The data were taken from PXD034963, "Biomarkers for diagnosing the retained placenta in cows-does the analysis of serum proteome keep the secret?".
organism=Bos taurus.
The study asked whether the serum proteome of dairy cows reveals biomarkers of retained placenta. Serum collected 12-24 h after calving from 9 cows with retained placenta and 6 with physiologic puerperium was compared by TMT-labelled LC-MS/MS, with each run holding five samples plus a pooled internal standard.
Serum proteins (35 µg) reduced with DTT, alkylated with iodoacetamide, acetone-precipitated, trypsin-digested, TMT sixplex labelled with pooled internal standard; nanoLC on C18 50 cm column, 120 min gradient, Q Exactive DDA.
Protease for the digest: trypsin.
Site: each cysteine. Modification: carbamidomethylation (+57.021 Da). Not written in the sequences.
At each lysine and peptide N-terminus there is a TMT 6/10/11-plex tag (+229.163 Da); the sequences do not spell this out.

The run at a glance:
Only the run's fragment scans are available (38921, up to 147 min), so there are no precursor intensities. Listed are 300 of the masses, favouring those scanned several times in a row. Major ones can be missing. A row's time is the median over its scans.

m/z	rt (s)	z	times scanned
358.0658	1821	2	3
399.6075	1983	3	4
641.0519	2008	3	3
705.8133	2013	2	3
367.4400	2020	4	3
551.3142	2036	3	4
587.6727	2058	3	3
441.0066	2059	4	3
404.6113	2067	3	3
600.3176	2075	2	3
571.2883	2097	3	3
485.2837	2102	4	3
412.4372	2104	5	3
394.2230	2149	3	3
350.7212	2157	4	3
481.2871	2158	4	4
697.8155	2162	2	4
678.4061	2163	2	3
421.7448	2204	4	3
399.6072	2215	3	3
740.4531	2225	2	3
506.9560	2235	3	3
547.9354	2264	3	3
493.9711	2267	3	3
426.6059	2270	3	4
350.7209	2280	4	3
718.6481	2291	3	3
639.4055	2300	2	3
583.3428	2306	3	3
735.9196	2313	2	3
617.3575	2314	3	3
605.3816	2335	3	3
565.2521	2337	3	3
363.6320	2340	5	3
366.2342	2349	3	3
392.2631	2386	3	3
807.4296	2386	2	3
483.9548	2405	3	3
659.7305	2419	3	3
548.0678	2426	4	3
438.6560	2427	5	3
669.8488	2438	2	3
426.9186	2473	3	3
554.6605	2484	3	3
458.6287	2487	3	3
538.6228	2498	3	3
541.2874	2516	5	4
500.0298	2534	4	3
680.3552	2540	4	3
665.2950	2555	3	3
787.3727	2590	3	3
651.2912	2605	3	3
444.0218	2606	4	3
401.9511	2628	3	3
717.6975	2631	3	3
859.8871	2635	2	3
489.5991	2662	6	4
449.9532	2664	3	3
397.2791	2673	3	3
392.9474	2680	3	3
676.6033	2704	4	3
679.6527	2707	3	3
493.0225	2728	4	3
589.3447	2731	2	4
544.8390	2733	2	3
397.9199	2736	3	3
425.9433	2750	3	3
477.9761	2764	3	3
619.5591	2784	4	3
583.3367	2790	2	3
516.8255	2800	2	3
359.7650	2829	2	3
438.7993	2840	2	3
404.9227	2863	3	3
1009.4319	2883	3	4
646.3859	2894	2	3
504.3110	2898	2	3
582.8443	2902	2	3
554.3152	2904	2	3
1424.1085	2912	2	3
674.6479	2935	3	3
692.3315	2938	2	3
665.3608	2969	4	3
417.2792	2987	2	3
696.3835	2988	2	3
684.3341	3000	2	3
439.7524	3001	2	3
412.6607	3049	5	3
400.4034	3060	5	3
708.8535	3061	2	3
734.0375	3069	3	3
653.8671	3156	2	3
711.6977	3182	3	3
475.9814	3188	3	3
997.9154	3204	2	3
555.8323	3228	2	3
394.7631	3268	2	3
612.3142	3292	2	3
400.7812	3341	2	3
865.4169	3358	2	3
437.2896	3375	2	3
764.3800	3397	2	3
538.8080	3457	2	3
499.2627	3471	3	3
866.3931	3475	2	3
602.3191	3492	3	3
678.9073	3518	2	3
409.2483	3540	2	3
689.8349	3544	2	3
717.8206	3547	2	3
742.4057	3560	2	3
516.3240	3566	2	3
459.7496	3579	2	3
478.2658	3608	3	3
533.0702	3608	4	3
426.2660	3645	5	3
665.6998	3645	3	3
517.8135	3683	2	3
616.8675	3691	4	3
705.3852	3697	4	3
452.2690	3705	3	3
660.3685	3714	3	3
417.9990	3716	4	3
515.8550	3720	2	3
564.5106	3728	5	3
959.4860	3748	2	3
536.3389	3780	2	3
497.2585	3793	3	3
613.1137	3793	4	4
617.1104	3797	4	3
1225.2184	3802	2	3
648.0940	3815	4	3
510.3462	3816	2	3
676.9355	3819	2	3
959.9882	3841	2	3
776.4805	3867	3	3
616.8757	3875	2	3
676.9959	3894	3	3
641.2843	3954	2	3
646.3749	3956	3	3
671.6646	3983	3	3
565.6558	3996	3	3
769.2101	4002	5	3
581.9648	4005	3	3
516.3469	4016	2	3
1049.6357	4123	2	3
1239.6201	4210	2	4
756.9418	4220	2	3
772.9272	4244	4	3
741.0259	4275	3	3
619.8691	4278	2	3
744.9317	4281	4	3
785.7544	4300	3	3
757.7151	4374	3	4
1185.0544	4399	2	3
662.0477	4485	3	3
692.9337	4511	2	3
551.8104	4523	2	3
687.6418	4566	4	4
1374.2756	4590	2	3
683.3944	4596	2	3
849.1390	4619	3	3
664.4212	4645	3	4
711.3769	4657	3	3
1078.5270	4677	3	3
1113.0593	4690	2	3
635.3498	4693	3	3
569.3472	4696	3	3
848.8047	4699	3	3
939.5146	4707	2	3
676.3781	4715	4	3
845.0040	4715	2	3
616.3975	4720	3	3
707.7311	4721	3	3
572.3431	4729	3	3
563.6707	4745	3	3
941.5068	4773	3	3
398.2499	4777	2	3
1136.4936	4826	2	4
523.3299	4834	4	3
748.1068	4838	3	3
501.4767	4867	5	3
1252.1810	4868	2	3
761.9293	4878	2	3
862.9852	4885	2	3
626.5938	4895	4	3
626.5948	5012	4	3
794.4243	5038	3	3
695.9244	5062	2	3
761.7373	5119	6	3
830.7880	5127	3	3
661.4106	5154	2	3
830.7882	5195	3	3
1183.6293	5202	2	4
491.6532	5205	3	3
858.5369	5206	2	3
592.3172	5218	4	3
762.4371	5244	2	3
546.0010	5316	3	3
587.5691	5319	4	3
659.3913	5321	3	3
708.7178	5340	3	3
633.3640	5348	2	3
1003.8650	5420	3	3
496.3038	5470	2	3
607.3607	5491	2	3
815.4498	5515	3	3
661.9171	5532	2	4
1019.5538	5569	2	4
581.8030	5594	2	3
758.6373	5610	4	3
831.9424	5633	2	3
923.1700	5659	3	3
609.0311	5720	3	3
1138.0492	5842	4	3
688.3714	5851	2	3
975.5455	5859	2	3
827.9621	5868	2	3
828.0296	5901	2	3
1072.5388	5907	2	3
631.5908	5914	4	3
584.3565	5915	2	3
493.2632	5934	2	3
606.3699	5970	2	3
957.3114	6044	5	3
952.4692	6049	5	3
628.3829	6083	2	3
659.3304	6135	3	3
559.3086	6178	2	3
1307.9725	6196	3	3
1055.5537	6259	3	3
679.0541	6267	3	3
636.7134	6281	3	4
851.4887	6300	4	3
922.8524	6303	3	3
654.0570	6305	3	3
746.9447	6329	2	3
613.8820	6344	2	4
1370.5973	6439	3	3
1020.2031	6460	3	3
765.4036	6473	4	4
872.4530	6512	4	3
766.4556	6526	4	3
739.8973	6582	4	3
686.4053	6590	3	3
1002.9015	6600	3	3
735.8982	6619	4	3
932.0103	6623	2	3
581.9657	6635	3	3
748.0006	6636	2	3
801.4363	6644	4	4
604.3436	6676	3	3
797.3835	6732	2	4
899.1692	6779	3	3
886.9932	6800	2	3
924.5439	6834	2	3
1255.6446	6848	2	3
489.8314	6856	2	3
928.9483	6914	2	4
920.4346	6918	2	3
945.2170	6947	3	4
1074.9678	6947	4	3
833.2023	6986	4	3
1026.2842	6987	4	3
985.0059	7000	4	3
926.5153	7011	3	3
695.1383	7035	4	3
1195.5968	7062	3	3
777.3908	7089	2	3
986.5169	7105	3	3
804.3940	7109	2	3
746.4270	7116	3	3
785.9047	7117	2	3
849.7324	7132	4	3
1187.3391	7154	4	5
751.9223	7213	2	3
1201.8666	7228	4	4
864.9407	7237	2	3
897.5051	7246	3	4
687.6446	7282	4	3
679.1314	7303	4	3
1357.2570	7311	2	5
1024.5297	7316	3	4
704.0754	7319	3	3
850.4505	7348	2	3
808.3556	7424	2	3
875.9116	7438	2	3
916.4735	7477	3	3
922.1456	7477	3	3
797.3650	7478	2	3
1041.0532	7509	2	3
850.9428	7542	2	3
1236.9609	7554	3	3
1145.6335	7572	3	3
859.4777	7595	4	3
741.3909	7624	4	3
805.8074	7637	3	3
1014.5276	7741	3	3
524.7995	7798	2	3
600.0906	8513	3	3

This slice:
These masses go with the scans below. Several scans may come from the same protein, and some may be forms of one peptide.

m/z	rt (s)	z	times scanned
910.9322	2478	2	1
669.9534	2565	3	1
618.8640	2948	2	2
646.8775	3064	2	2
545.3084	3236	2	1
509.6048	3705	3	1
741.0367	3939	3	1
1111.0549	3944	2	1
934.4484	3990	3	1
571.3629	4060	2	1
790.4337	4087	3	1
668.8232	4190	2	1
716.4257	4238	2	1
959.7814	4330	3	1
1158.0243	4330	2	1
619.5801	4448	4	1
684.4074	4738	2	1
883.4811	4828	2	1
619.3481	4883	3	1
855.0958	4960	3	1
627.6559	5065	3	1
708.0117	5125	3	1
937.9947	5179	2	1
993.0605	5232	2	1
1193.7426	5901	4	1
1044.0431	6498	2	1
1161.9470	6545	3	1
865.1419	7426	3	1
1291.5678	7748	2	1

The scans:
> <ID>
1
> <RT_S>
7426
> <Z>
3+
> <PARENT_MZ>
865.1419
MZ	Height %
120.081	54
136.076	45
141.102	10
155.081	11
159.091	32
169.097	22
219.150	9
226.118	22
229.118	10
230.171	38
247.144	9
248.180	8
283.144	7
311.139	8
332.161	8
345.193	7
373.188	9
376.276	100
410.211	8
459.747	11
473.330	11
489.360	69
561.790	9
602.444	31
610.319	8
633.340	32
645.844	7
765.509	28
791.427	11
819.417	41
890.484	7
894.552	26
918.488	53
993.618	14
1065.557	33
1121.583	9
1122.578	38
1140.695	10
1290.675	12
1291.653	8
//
Top candidate: TSSQWVFGPAYFVEYLIK
Match confidence: very high
Runners-up: none
From: Fetuin-B (FETUB, Q58D62)
Matched peaks: y1 at 376.276, y2 at 489.360, y3 at 602.444, y4 at 765.509, y5 at 894.552, y6 at 993.618, y7 at 1140.695, b4 at 633.340, b5 at 819.417, b6 at 918.488, b7 at 1065.557, b8 at 1122.578, b10 at 1290.675, a5 at 791.427, int. PA-CO at 141.102, int. GP at 155.081, int. PA at 169.097, int. VF-CO at 219.150, int. GPA at 226.118, int. VE at 229.118, int. VF at 247.144, int. YF-CO at 283.144, int. YF at 311.139, int. PAY at 332.161, int. FGPA at 373.188, int. YFV at 410.211, imm F at 120.081, imm Y at 136.076, imm W at 159.091, cleaved tag at 230.171

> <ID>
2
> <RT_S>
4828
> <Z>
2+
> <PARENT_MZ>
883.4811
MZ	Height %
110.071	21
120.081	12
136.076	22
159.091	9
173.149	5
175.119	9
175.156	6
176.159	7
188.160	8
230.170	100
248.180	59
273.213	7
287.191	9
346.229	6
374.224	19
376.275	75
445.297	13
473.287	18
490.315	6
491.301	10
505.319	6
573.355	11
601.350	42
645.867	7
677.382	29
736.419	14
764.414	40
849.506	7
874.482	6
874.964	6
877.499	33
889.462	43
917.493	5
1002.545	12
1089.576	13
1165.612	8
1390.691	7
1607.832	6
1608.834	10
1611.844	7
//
Top candidate: GSVQYLPDWDK
Match confidence: very high
Runners-up: none
From: Fetuin-B (FETUB, Q58D62)
Matched peaks: y1 at 376.275, y2 at 491.301, y3 at 677.382, y5 at 889.462, y6 at 1002.545, y7 at 1165.612, b1 at 287.191, b2 at 374.224, b3 at 473.287, b4 at 601.350, b5 at 764.414, b6 at 877.499, b8 at 1089.576, b10 at 1390.691, a2 at 346.229, a3 at 445.297, a4 at 573.355, a5 at 736.419, a6 at 849.506, prec-H2O(2+) at 874.482, prec-NH3(2+) at 874.964, imm Y at 136.076, imm W at 159.091, cleaved tag at 230.170

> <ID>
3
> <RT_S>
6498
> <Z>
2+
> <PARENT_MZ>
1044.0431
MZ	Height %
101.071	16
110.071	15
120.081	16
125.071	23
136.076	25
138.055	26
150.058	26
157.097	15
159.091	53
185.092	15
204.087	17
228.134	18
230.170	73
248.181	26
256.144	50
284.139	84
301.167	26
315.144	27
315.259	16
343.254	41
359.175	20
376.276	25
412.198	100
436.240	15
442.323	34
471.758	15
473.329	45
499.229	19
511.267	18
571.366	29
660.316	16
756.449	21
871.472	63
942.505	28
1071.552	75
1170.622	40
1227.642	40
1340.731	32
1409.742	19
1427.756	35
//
Top candidate: IVEGQDAEVGLSPWQVM
Match confidence: very high
Runners-up: none
From: Prothrombin (F2, P00735)
Matched peaks: y1 at 150.058, y5 at 660.316, b1 at 343.254, b2 at 442.323, b3 at 571.366, b5 at 756.449, b6 at 871.472, b7 at 942.505, b8 at 1071.552, b9 at 1170.622, b10 at 1227.642, b11 at 1340.731, b12 at 1427.756, y3-H2O at 359.175, b12-H2O at 1409.742, a1 at 315.259, int. VG at 157.097, int. SP at 185.092, int. QV at 228.134, int. PW-CO at 256.144, int. PW at 284.139, int. WQ at 315.144, int. PWQ at 412.198, int. SPWQ at 499.229, int. PWQV at 511.267, imm Q at 101.071, imm W at 159.091, cleaved tag at 230.170

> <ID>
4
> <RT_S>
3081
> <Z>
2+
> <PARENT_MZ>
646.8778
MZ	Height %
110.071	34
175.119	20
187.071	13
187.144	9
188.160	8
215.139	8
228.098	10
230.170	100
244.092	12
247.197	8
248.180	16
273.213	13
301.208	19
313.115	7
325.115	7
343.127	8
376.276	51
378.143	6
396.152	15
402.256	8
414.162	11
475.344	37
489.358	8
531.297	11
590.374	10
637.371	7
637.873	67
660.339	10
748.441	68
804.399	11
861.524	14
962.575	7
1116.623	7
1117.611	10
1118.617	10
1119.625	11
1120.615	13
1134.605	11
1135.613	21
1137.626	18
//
Top candidate: no reliable match

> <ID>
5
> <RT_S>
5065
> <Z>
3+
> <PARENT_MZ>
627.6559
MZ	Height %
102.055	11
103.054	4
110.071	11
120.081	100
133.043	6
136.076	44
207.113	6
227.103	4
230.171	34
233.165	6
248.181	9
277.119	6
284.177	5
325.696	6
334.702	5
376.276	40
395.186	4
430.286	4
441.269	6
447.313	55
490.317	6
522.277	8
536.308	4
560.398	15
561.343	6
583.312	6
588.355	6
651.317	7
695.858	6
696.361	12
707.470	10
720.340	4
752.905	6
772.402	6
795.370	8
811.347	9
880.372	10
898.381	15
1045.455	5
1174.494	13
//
Top candidate: YEECSFEFIAK
Match confidence: very high
Runners-up: none
From: CD59 glycoprotein (CD59, Q32PA1)
Matched peaks: y1 at 376.276, y2 at 447.313, y3 at 560.398, y4 at 707.470, b2 at 522.277, b3 at 651.317, b4 at 811.347, b5 at 898.381, b6 at 1045.455, b7 at 1174.494, y2-NH3 at 430.286, b5-H2O at 880.372, int. FE at 277.119, imm E at 102.055, imm F at 120.081, imm C(cam) at 133.043, imm Y at 136.076, cleaved tag at 230.171

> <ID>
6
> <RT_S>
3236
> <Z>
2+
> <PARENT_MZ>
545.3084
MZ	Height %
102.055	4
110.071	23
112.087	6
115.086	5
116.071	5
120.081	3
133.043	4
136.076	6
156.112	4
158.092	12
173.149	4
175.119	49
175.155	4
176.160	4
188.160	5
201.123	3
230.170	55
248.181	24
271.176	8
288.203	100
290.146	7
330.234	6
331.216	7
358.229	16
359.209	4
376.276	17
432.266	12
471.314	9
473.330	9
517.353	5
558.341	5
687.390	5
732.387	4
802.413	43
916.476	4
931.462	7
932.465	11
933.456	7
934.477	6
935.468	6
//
Top candidate: QISEDLR
Match confidence: very high
Runners-up: none
From: Fibrinogen alpha chain (FGA, P02672)
Matched peaks: y1 at 175.119, y2 at 288.203, y6 at 732.387, b1 at 358.229, b2 at 471.314, b3 at 558.341, b4 at 687.390, b5 at 802.413, y1-NH3 at 158.092, y2-NH3 at 271.176, a1 at 330.234, int. IS at 201.123, imm E at 102.055, imm R-NH3 at 112.087, cleaved tag at 230.170

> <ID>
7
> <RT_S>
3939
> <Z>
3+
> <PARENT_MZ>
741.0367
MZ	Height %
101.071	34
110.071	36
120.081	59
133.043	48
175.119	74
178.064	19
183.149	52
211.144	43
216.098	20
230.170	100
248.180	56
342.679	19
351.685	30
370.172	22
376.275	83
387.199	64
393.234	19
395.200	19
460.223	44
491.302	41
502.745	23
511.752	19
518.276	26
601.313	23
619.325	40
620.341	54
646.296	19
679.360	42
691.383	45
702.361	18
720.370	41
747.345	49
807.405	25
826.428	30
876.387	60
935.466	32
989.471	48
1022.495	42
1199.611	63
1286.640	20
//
Top candidate: SGGSTTSQSPLLETCVPDR
Match confidence: very high
Runners-up: none
From: Prothrombin (F2, P00735)
Matched peaks: y1 at 175.119, y3 at 387.199, y5 at 646.296, y6 at 747.345, y7 at 876.387, y8 at 989.471, y10 at 1199.611, y11 at 1286.640, b4 at 518.276, b5 at 619.325, b6 at 720.370, b7 at 807.405, b8 at 935.466, b9 at 1022.495, y3-NH3 at 370.172, b5-H2O at 601.313, b6-H2O at 702.361, int. PL-CO at 183.149, int. PL at 211.144, int. SQ at 216.098, imm Q at 101.071, imm C(cam) at 133.043, cleaved tag at 230.170

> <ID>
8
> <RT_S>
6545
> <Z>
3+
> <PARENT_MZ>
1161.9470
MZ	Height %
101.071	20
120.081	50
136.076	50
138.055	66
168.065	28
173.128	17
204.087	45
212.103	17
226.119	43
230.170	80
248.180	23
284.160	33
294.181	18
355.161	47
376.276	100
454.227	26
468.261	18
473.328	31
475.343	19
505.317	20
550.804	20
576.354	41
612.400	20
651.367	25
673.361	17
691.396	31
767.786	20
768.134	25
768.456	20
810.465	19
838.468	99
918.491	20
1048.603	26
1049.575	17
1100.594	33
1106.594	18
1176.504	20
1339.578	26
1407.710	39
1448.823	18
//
Top candidate: LFNSFPITVTVPQEVSSPNFMENVAEK with an M+1 precursor
Match confidence: high
Runners-up: none
From: Clusterin (CLU, P17697)
Matched peaks: y1 at 376.276, y2 at 505.317, y3 at 576.354, y10 at 1407.710, b4 at 691.396, b5 at 838.468, b7 at 1048.603, b11 at 1448.823, b6-NH3 at 918.491, a5 at 810.465, int. PQE at 355.161, int. VPQE at 454.227, imm Q at 101.071, imm F at 120.081, cleaved tag at 230.170

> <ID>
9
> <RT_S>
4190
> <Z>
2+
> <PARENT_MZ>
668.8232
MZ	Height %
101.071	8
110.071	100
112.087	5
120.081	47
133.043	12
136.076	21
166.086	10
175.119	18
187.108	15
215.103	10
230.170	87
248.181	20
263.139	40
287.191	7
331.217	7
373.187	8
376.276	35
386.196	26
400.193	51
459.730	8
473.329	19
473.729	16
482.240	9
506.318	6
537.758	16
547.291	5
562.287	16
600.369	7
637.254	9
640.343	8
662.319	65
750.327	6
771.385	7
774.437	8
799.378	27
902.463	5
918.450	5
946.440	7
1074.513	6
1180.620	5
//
Top candidate: TSEDHFQPF
Match confidence: very high
Runners-up: none
From: Prothrombin (F2, P00735)
Matched peaks: y1 at 166.086, y2 at 263.139, b1 at 331.217, b3 at 547.291, b4 at 662.319, b5 at 799.378, b5(2+) at 400.193, b6 at 946.440, b6(2+) at 473.729, b7 at 1074.513, b7(2+) at 537.758, y3-H2O at 373.187, a5 at 771.385, a6 at 918.450, imm Q at 101.071, imm H at 110.071, imm F at 120.081, cleaved tag at 230.170

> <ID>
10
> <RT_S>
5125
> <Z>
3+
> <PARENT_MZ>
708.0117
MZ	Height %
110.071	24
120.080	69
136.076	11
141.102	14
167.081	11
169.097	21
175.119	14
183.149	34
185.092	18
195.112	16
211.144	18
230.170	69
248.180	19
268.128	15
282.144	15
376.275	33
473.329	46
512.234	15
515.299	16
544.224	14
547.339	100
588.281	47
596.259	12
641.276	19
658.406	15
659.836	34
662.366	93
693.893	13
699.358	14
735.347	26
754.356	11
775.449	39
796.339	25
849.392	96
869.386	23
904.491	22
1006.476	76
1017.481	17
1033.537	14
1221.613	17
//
Top candidate: DQDFNPAVPLAENFCR
Match confidence: very high
Runners-up: none
From: Prothrombin (F2, P00735)
Matched peaks: y1 at 175.119, y4 at 596.259, y6 at 796.339, y8 at 1006.476, b3 at 588.281, b4 at 735.347, b5 at 849.392, b7 at 1017.481, imm F at 120.080, cleaved tag at 230.170

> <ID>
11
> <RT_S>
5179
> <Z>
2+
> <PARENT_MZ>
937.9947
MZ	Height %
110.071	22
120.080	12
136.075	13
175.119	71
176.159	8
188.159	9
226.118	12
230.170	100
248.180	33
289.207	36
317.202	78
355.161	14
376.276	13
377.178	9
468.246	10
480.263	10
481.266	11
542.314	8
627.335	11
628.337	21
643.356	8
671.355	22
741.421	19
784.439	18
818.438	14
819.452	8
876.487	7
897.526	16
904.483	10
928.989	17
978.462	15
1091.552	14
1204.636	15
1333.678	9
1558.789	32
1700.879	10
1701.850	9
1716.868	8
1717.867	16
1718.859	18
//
Top candidate: SPQELLCGASLISDR
Match confidence: very high
Runners-up: none
From: Prothrombin (F2, P00735)
Matched peaks: y1 at 175.119, y3 at 377.178, y8 at 818.438, y9 at 978.462, y10 at 1091.552, y11 at 1204.636, y12 at 1333.678, y14 at 1558.789, b1 at 317.202, b3 at 542.314, b4 at 671.355, b5 at 784.439, b6 at 897.526, b14 at 1700.879, a1 at 289.207, prec-H2O(2+) at 928.989, int. PQ at 226.118, int. PQE at 355.161, int. PQEL at 468.246, cleaved tag at 230.170

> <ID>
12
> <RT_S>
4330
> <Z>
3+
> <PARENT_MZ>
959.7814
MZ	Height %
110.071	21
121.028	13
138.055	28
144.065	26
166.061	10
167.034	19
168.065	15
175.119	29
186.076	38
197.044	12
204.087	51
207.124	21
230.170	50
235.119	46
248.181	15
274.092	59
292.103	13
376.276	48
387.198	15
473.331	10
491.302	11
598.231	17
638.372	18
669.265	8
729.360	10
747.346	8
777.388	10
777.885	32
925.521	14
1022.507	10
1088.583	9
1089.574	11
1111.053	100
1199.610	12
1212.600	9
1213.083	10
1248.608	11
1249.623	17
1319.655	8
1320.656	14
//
Top candidate: unknown

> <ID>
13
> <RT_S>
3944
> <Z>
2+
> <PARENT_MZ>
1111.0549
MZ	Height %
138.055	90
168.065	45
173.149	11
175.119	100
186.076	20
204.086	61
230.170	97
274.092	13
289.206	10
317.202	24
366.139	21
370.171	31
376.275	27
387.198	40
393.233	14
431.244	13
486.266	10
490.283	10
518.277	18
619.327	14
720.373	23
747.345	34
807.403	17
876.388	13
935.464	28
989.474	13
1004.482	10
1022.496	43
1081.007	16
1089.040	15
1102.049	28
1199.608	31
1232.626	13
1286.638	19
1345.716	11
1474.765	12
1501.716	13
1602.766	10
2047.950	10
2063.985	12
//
Same neutral mass as scan 7, at another charge and at about the same time. Recurring here: scan 7's b9, y1, y3, y6, y7, y8, y10 and y11.
Top candidate: SGGSTTSQSPLLETCVPDR
Match confidence: very high
Runners-up: none
From: Prothrombin (F2, P00735)
Matched peaks: y1 at 175.119, y3 at 387.198, y4 at 486.266, y6 at 747.345, y7 at 876.388, y8 at 989.474, y10 at 1199.608, y11 at 1286.638, y13 at 1501.716, y14 at 1602.766, b1 at 317.202, b3 at 431.244, b4 at 518.277, b5 at 619.327, b6 at 720.373, b7 at 807.403, b8 at 935.464, b9 at 1022.496, b11 at 1232.626, b12 at 1345.716, b13 at 1474.765, y3-NH3 at 370.171, b9-H2O at 1004.482, a1 at 289.206, a4 at 490.283, prec-H2O(2+) at 1102.049, cleaved tag at 230.170

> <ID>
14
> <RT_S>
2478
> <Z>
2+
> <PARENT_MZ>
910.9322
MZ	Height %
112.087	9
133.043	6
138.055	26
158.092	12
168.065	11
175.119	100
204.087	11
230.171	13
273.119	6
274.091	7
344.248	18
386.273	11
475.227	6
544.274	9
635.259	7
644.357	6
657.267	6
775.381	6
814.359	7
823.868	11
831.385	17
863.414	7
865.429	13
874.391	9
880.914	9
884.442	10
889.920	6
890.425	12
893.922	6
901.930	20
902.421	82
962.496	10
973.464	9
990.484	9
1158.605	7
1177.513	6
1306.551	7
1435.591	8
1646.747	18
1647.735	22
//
Top candidate: REECSVPVCGQDR
Match confidence: very high
Runners-up: none
From: Prothrombin (F2, P00735)
Matched peaks: y1 at 175.119, y4 at 475.227, y5 at 635.259, y7 at 831.385, y10 at 1177.513, y11 at 1306.551, y12 at 1435.591, b1 at 386.273, b3 at 644.357, b6 at 990.484, b7(2+) at 544.274, b12 at 1646.747, b12(2+) at 823.868, y1-NH3 at 158.092, y2-NH3 at 273.119, y7-NH3 at 814.359, b5-NH3 at 874.391, b6-NH3 at 973.464, a6 at 962.496, prec-H2O(2+) at 901.930, prec-NH3(2+) at 902.421, int. PVCGQD at 657.267, imm R-NH3 at 112.087, imm C(cam) at 133.043, cleaved tag at 230.171

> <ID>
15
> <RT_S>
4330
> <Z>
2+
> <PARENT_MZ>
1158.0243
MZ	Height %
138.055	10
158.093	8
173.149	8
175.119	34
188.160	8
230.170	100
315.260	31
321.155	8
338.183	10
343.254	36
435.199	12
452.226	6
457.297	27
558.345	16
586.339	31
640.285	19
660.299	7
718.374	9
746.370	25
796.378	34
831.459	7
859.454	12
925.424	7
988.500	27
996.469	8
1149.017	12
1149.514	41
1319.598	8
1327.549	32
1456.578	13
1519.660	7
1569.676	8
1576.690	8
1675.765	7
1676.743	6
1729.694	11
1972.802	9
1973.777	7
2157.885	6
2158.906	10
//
Top candidate: LNECLEGNCAEGVGMNYR
Match confidence: very high
Runners-up: none
From: Prothrombin (F2, P00735)
Matched peaks: y1 at 175.119, y2 at 338.183, y3 at 452.226, y5 at 640.285, y7 at 796.378, y8 at 925.424, y9 at 996.469, y12 at 1327.549, y13 at 1456.578, y14 at 1569.676, y15 at 1729.694, y17 at 1972.802, b1 at 343.254, b2 at 457.297, b3 at 586.339, b4 at 746.370, b5 at 859.454, b6 at 988.500, b9 at 1319.598, b11 at 1519.660, b12 at 1576.690, b13 at 1675.765, y1-NH3 at 158.093, y2-NH3 at 321.155, y3-NH3 at 435.199, a1 at 315.260, a3 at 558.345, a4 at 718.374, a5 at 831.459, prec-H2O(2+) at 1149.017, prec-NH3(2+) at 1149.514, cleaved tag at 230.170

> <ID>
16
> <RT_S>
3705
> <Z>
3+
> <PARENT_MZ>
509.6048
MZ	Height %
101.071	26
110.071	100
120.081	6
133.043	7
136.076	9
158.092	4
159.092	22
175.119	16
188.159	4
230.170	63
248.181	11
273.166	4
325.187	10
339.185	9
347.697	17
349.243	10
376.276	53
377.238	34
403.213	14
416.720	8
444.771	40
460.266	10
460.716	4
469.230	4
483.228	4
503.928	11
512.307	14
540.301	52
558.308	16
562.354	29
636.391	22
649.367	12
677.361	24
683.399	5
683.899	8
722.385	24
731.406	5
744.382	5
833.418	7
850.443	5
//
Top candidate: FYHQCWK
Match confidence: very high
Runners-up: none
From: CD59 glycoprotein (CD59, Q32PA1)
Matched peaks: y1 at 376.276, y2 at 562.354, y3 at 722.385, y4 at 850.443, b1 at 377.238, b2 at 540.301, b3 at 677.361, b3(2+) at 339.185, b4(2+) at 403.213, b5(2+) at 483.228, y2-NH3(2+) at 273.166, y4-NH3 at 833.418, a1 at 349.243, a2 at 512.307, a3 at 649.367, prec-NH3(3+) at 503.928, imm Q at 101.071, imm H at 110.071, imm F at 120.081, imm C(cam) at 133.043, imm Y at 136.076, imm W at 159.092, cleaved tag at 230.170

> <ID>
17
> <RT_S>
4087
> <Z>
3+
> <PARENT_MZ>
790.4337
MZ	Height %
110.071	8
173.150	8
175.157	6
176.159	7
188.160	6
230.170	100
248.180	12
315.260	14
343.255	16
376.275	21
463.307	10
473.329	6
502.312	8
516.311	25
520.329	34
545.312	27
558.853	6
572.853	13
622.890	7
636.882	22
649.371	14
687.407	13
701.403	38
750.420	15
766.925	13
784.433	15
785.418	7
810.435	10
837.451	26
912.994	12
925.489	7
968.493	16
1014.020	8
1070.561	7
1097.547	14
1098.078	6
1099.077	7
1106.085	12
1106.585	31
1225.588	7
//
Top candidate: ISDKELQEMSTEGSK
Match confidence: very high
Runners-up: none
From: Clusterin (CLU, P17697)
Matched peaks: y1 at 376.275, y2 at 463.307, y3 at 520.329, y4 at 649.371, y5 at 750.420, y6 at 837.451, y7 at 968.493, y9 at 1225.588, y12(2+) at 912.994, y14(2+) at 1014.020, b1 at 343.255, b3 at 545.312, b5(2+) at 516.311, b6(2+) at 572.853, b7(2+) at 636.882, b8(2+) at 701.403, b9(2+) at 766.925, b10(2+) at 810.435, b12(2+) at 925.489, a1 at 315.260, prec-H2O(3+) at 784.433, cleaved tag at 230.170

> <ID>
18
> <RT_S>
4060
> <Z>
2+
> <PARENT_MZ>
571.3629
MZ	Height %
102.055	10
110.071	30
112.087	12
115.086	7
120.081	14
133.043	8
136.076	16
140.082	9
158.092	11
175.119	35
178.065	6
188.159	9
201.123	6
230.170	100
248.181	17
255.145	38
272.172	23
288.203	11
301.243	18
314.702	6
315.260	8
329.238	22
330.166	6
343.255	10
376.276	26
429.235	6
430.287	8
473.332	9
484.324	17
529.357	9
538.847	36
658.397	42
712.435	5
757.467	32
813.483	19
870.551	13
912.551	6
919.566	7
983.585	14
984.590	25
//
Top candidate: VTVEVIPR
Match confidence: very high
Runners-up: none
From: Prothrombin (F2, P00735)
Matched peaks: y1 at 175.119, y2 at 272.172, y4 at 484.324, y6 at 712.435, y7 at 813.483, b1 at 329.238, b2 at 430.287, b3 at 529.357, b4 at 658.397, b5 at 757.467, b6 at 870.551, y1-NH3 at 158.092, y2-NH3 at 255.145, a1 at 301.243, int. TV at 201.123, int. TVE at 330.166, int. TVEV at 429.235, imm E at 102.055, imm R-NH3 at 112.087, cleaved tag at 230.170

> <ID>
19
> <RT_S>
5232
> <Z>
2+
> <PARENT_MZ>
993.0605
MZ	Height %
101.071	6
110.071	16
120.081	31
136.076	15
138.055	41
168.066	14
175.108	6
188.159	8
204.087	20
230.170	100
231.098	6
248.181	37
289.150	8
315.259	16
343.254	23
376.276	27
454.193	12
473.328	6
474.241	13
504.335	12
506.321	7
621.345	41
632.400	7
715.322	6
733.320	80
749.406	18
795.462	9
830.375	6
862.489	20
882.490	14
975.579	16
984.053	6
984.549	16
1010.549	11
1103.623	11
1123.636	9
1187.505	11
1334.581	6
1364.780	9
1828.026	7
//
Top candidate: LYDQLLQSYQQK
Match confidence: very high
Runners-up: none
From: Clusterin (CLU, P17697)
Matched peaks: y1 at 376.276, y2 at 504.335, y3 at 632.400, y4 at 795.462, y5 at 882.490, y6 at 1010.549, y7 at 1123.636, y9 at 1364.780, b1 at 343.254, b2 at 506.321, b3 at 621.345, b4 at 749.406, b5 at 862.489, b6 at 975.579, b7 at 1103.623, a1 at 315.259, prec-H2O(2+) at 984.053, prec-NH3(2+) at 984.549, imm Q at 101.071, imm Y at 136.076, cleaved tag at 230.170

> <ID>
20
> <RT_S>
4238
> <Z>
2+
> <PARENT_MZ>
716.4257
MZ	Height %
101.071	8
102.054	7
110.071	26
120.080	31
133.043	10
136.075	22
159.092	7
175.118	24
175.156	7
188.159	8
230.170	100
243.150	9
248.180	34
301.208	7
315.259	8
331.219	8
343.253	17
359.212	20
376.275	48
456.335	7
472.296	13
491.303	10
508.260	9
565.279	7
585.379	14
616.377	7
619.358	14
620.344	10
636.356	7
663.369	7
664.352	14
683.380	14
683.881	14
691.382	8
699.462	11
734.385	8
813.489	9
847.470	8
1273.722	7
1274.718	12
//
Top candidate: ELLIDNEK
Match confidence: very high
Runners-up: none
From: Fibrinogen alpha chain (FGA, P02672)
Matched peaks: y1 at 376.275, y3 at 619.358, y4 at 734.385, y5 at 847.470, b1 at 359.212, b2 at 472.296, b3 at 585.379, b5 at 813.489, a1 at 331.219, imm E at 102.054, cleaved tag at 230.170

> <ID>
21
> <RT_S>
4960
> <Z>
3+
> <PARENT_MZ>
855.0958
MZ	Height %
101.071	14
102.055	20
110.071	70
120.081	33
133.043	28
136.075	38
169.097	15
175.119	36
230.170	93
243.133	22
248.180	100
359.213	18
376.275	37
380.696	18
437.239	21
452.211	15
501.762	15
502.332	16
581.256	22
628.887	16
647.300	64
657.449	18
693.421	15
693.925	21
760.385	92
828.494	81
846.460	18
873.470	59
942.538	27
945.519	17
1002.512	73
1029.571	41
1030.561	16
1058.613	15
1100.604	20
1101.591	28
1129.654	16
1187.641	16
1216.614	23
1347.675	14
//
Top candidate: CQEILEVDCSASNPTQTLLR
Match confidence: very high
Runners-up: none
From: Clusterin (CLU, P17697)
Matched peaks: y1 at 175.119, y4 at 502.332, y7 at 828.494, y8 at 942.538, y9 at 1029.571, y10 at 1100.604, y11 at 1187.641, y12 at 1347.675, b3 at 647.300, b4 at 760.385, b5 at 873.470, b6 at 1002.512, b7 at 1101.591, b8 at 1216.614, int. EI at 243.133, imm Q at 101.071, imm E at 102.055, imm C(cam) at 133.043, cleaved tag at 230.170

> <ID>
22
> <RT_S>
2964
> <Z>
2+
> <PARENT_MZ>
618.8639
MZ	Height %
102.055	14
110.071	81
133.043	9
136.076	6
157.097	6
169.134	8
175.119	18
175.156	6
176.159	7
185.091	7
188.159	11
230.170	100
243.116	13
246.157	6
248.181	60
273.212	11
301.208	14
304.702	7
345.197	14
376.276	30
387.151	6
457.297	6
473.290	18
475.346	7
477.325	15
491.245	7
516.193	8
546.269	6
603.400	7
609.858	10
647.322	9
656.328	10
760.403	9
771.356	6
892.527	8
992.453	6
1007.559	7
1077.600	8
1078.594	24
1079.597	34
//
Top candidate: DSNTLTK
Match confidence: very high
Runners-up: none
From: Fibrinogen alpha chain (FGA, P02672)
Matched peaks: y1 at 376.276, y2 at 477.325, y6 at 892.527, b1 at 345.197, b3 at 546.269, b4 at 647.322, b5 at 760.403, prec-H2O(2+) at 609.858, cleaved tag at 230.170

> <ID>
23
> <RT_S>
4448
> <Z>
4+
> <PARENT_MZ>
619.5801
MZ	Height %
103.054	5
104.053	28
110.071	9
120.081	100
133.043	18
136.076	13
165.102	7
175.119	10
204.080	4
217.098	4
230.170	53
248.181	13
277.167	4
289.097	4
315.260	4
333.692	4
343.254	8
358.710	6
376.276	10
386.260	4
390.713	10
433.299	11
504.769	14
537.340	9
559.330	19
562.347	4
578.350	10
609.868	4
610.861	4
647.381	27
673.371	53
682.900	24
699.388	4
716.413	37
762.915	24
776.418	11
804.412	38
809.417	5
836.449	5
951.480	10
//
Top candidate: ITDNMFCAGYKPGEGK
Match confidence: very high
Runners-up: none
From: Prothrombin (F2, P00735)
Matched peaks: y1 at 376.276, y2 at 433.299, y5 at 716.413, y5(2+) at 358.710, y6(2+) at 537.340, y8(2+) at 647.381, y9(2+) at 682.900, y10(2+) at 762.915, y11(2+) at 836.449, b1 at 343.254, b3 at 559.330, b4 at 673.371, b5 at 804.412, b6 at 951.480, y5-NH3 at 699.388, y7-H2O(2+) at 609.868, a1 at 315.260, a5 at 776.418, int. CAG at 289.097, int. GYK at 578.350, imm M at 104.053, imm F at 120.081, imm C(cam) at 133.043, imm Y at 136.076, cleaved tag at 230.170

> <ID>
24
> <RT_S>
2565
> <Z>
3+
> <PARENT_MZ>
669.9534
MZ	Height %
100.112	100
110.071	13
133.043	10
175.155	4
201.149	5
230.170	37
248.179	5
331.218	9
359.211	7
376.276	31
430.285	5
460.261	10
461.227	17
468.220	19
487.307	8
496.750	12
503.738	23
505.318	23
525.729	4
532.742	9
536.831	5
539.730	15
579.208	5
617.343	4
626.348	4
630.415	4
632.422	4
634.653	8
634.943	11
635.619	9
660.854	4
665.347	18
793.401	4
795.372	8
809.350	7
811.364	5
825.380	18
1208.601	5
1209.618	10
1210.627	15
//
Top candidate: no reliable match

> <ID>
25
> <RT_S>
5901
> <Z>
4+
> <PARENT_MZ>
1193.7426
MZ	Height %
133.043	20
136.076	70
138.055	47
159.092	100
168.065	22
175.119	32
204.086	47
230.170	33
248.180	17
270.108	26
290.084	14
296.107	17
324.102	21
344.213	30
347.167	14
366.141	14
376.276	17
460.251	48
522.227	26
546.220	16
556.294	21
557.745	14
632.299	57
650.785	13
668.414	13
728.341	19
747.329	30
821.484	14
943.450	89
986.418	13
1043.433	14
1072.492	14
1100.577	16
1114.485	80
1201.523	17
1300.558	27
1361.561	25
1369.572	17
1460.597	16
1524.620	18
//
Top candidate: NPDGDEEGAWCYVADQPGDFEYCDLNYCEEPVDGDLGDR with an M+1 precursor
Match confidence: high
Runners-up: none
From: Prothrombin (F2, P00735)
Matched peaks: y1 at 175.119, y3 at 347.167, y4 at 460.251, y6 at 632.299, y7 at 747.329, y9 at 943.450, y10 at 1072.492, y11 at 1201.523, y12 at 1361.561, y13 at 1524.620, b1 at 344.213, b3 at 556.294, b5 at 728.341, b7 at 986.418, b9 at 1114.485, b10 at 1300.558, b11 at 1460.597, int. PDG at 270.108, int. CY-CO at 296.107, int. CY at 324.102, int. PGDFE at 546.220, imm C(cam) at 133.043, imm Y at 136.076, imm W at 159.092, cleaved tag at 230.170

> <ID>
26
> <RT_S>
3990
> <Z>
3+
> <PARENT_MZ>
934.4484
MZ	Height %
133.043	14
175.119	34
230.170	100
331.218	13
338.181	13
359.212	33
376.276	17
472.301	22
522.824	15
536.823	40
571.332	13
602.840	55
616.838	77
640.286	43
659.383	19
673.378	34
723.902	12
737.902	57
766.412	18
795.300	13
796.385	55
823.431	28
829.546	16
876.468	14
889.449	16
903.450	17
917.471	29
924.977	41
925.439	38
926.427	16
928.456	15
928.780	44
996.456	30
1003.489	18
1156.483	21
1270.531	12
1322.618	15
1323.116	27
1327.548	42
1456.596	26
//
Compared with scan 15, this peptide measures about 486.29 Da heavier. Shared peaks include scan 15's y1, y2, y5, y9, y12 and y13. Moved by the same mass: scan 15's b1 to 829.546 (b3 here).
Top candidate: EKLNECLEGNCAEGVGMNYR
Match confidence: very high
Runners-up: none
From: Prothrombin (F2, P00735)
Matched peaks: y1 at 175.119, y2 at 338.181, y5 at 640.286, y9 at 996.456, y10 at 1156.483, y11 at 1270.531, y12 at 1327.548, y13 at 1456.596, b1 at 359.212, b3 at 829.546, b4(2+) at 472.301, b5(2+) at 536.823, b6(2+) at 616.838, b7(2+) at 673.378, b8(2+) at 737.902, b9(2+) at 766.412, b10(2+) at 823.431, b11(2+) at 903.450, b13(2+) at 1003.489, a1 at 331.218, prec-NH3(3+) at 928.780, imm C(cam) at 133.043, cleaved tag at 230.170

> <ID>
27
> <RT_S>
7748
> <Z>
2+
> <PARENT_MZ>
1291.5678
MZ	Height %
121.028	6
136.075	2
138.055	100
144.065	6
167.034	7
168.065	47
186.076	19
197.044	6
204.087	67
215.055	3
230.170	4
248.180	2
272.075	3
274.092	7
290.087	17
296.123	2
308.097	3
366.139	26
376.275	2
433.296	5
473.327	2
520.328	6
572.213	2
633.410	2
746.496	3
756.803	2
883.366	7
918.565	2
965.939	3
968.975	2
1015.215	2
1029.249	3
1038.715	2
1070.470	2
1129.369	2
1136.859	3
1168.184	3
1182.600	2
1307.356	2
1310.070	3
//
Top candidate: not identified

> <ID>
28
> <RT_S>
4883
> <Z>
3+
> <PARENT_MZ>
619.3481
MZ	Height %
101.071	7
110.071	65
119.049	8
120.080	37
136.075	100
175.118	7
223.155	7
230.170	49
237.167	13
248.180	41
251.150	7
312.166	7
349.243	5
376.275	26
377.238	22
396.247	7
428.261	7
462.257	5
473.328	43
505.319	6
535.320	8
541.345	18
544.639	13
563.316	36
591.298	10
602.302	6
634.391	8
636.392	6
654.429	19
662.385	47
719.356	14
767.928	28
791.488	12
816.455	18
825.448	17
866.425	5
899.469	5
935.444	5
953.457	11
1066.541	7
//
Top candidate: LEQQAREHQEK with an M+2 precursor
Match confidence: low
Runners-up: none
From: Nuclear mitotic apparatus protein 1 (NUMA1, A0ABI0P0E9), if the peptide is right
Matched peaks: y1 at 376.275, y2 at 505.319, y5 at 899.469, imm Q at 101.071, imm H at 110.071, cleaved tag at 230.170

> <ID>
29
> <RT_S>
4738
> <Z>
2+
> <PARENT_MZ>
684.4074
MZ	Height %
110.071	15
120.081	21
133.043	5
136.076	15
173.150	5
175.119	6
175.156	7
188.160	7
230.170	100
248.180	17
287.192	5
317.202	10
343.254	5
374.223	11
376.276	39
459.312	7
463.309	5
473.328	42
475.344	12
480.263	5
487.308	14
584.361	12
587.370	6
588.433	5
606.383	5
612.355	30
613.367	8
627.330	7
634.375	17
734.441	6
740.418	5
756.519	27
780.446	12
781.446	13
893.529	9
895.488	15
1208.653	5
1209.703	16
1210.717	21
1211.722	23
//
Top candidate: GSLFFNPK
Match confidence: very high
Runners-up: none
From: Clusterin (CLU, P17697)
Matched peaks: y1 at 376.276, y2 at 473.328, y3 at 587.370, y4 at 734.441, b1 at 287.192, b2 at 374.223, b3 at 487.308, b4 at 634.375, b5 at 781.446, b6 at 895.488, a3 at 459.312, a4 at 606.383, imm F at 120.081, cleaved tag at 230.170

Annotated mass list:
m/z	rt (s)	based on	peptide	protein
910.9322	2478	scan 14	REECSVPVCGQDR	F2
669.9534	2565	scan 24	unknown	-
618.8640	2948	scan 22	DSNTLTK	FGA
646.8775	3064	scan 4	unknown	-
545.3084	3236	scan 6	QISEDLR	FGA
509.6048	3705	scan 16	FYHQCWK	CD59
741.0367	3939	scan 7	SGGSTTSQSPLLETCVPDR	F2
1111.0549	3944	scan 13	SGGSTTSQSPLLETCVPDR	F2
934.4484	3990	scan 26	EKLNECLEGNCAEGVGMNYR	F2
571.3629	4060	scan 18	VTVEVIPR	F2
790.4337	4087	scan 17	ISDKELQEMSTEGSK	CLU
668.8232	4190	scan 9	TSEDHFQPF	F2
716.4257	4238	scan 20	ELLIDNEK	FGA
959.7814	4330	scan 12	unknown	-
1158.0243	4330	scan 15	LNECLEGNCAEGVGMNYR	F2
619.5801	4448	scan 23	ITDNMFCAGYKPGEGK	F2
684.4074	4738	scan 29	GSLFFNPK	CLU
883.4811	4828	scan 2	GSVQYLPDWDK	FETUB
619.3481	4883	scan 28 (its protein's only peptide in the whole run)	LEQQAREHQEK with an M+2 precursor (uncertain)	NUMA1, if the peptide is right (rests on one peptide)
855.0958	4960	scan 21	CQEILEVDCSASNPTQTLLR	CLU
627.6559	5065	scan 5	YEECSFEFIAK	CD59
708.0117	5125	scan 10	DQDFNPAVPLAENFCR	F2
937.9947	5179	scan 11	SPQELLCGASLISDR	F2
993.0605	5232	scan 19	LYDQLLQSYQQK	CLU
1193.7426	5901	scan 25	NPDGDEEGAWCYVADQPGDFEYCDLNYCEEPVDGDLGDR with an M+1 precursor	F2
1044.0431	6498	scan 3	IVEGQDAEVGLSPWQVM	F2
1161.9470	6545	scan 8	LFNSFPITVTVPQEVSSPNFMENVAEK with an M+1 precursor	CLU
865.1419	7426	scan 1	TSSQWVFGPAYFVEYLIK	FETUB
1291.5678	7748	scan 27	unknown	-

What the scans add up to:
- Scans 1 and 2: 2 peptides of Fetuin-B (FETUB, Q58D62). These scans cover residues 196-213 and 305-315 of its 387 residues.
- Scans 3, 7, 9, 10, 11, 13, 14, 15, 18, 23, 25 and 26: 11 peptides of Prothrombin (F2, P00735). These scans cover residues 99-118, 179-218, 249-303, 318-326, 367-383, 388-402 and 547-562 of its 625 residues.
- Scans 5 and 16: 2 peptides of CD59 glycoprotein (CD59, Q32PA1). These scans cover residues 59-76 of its 121 residues.
- Scans 6, 20 and 22: 3 peptides of Fibrinogen alpha chain (FGA, P02672). These scans cover residues 104-110, 132-138 and 435-442 of its 615 residues.
- Scans 8, 17, 19, 21 and 29: 5 peptides of Clusterin (CLU, P17697). These scans cover residues 20-34, 209-216, 297-316, 332-343 and 401-427 of its 439 residues.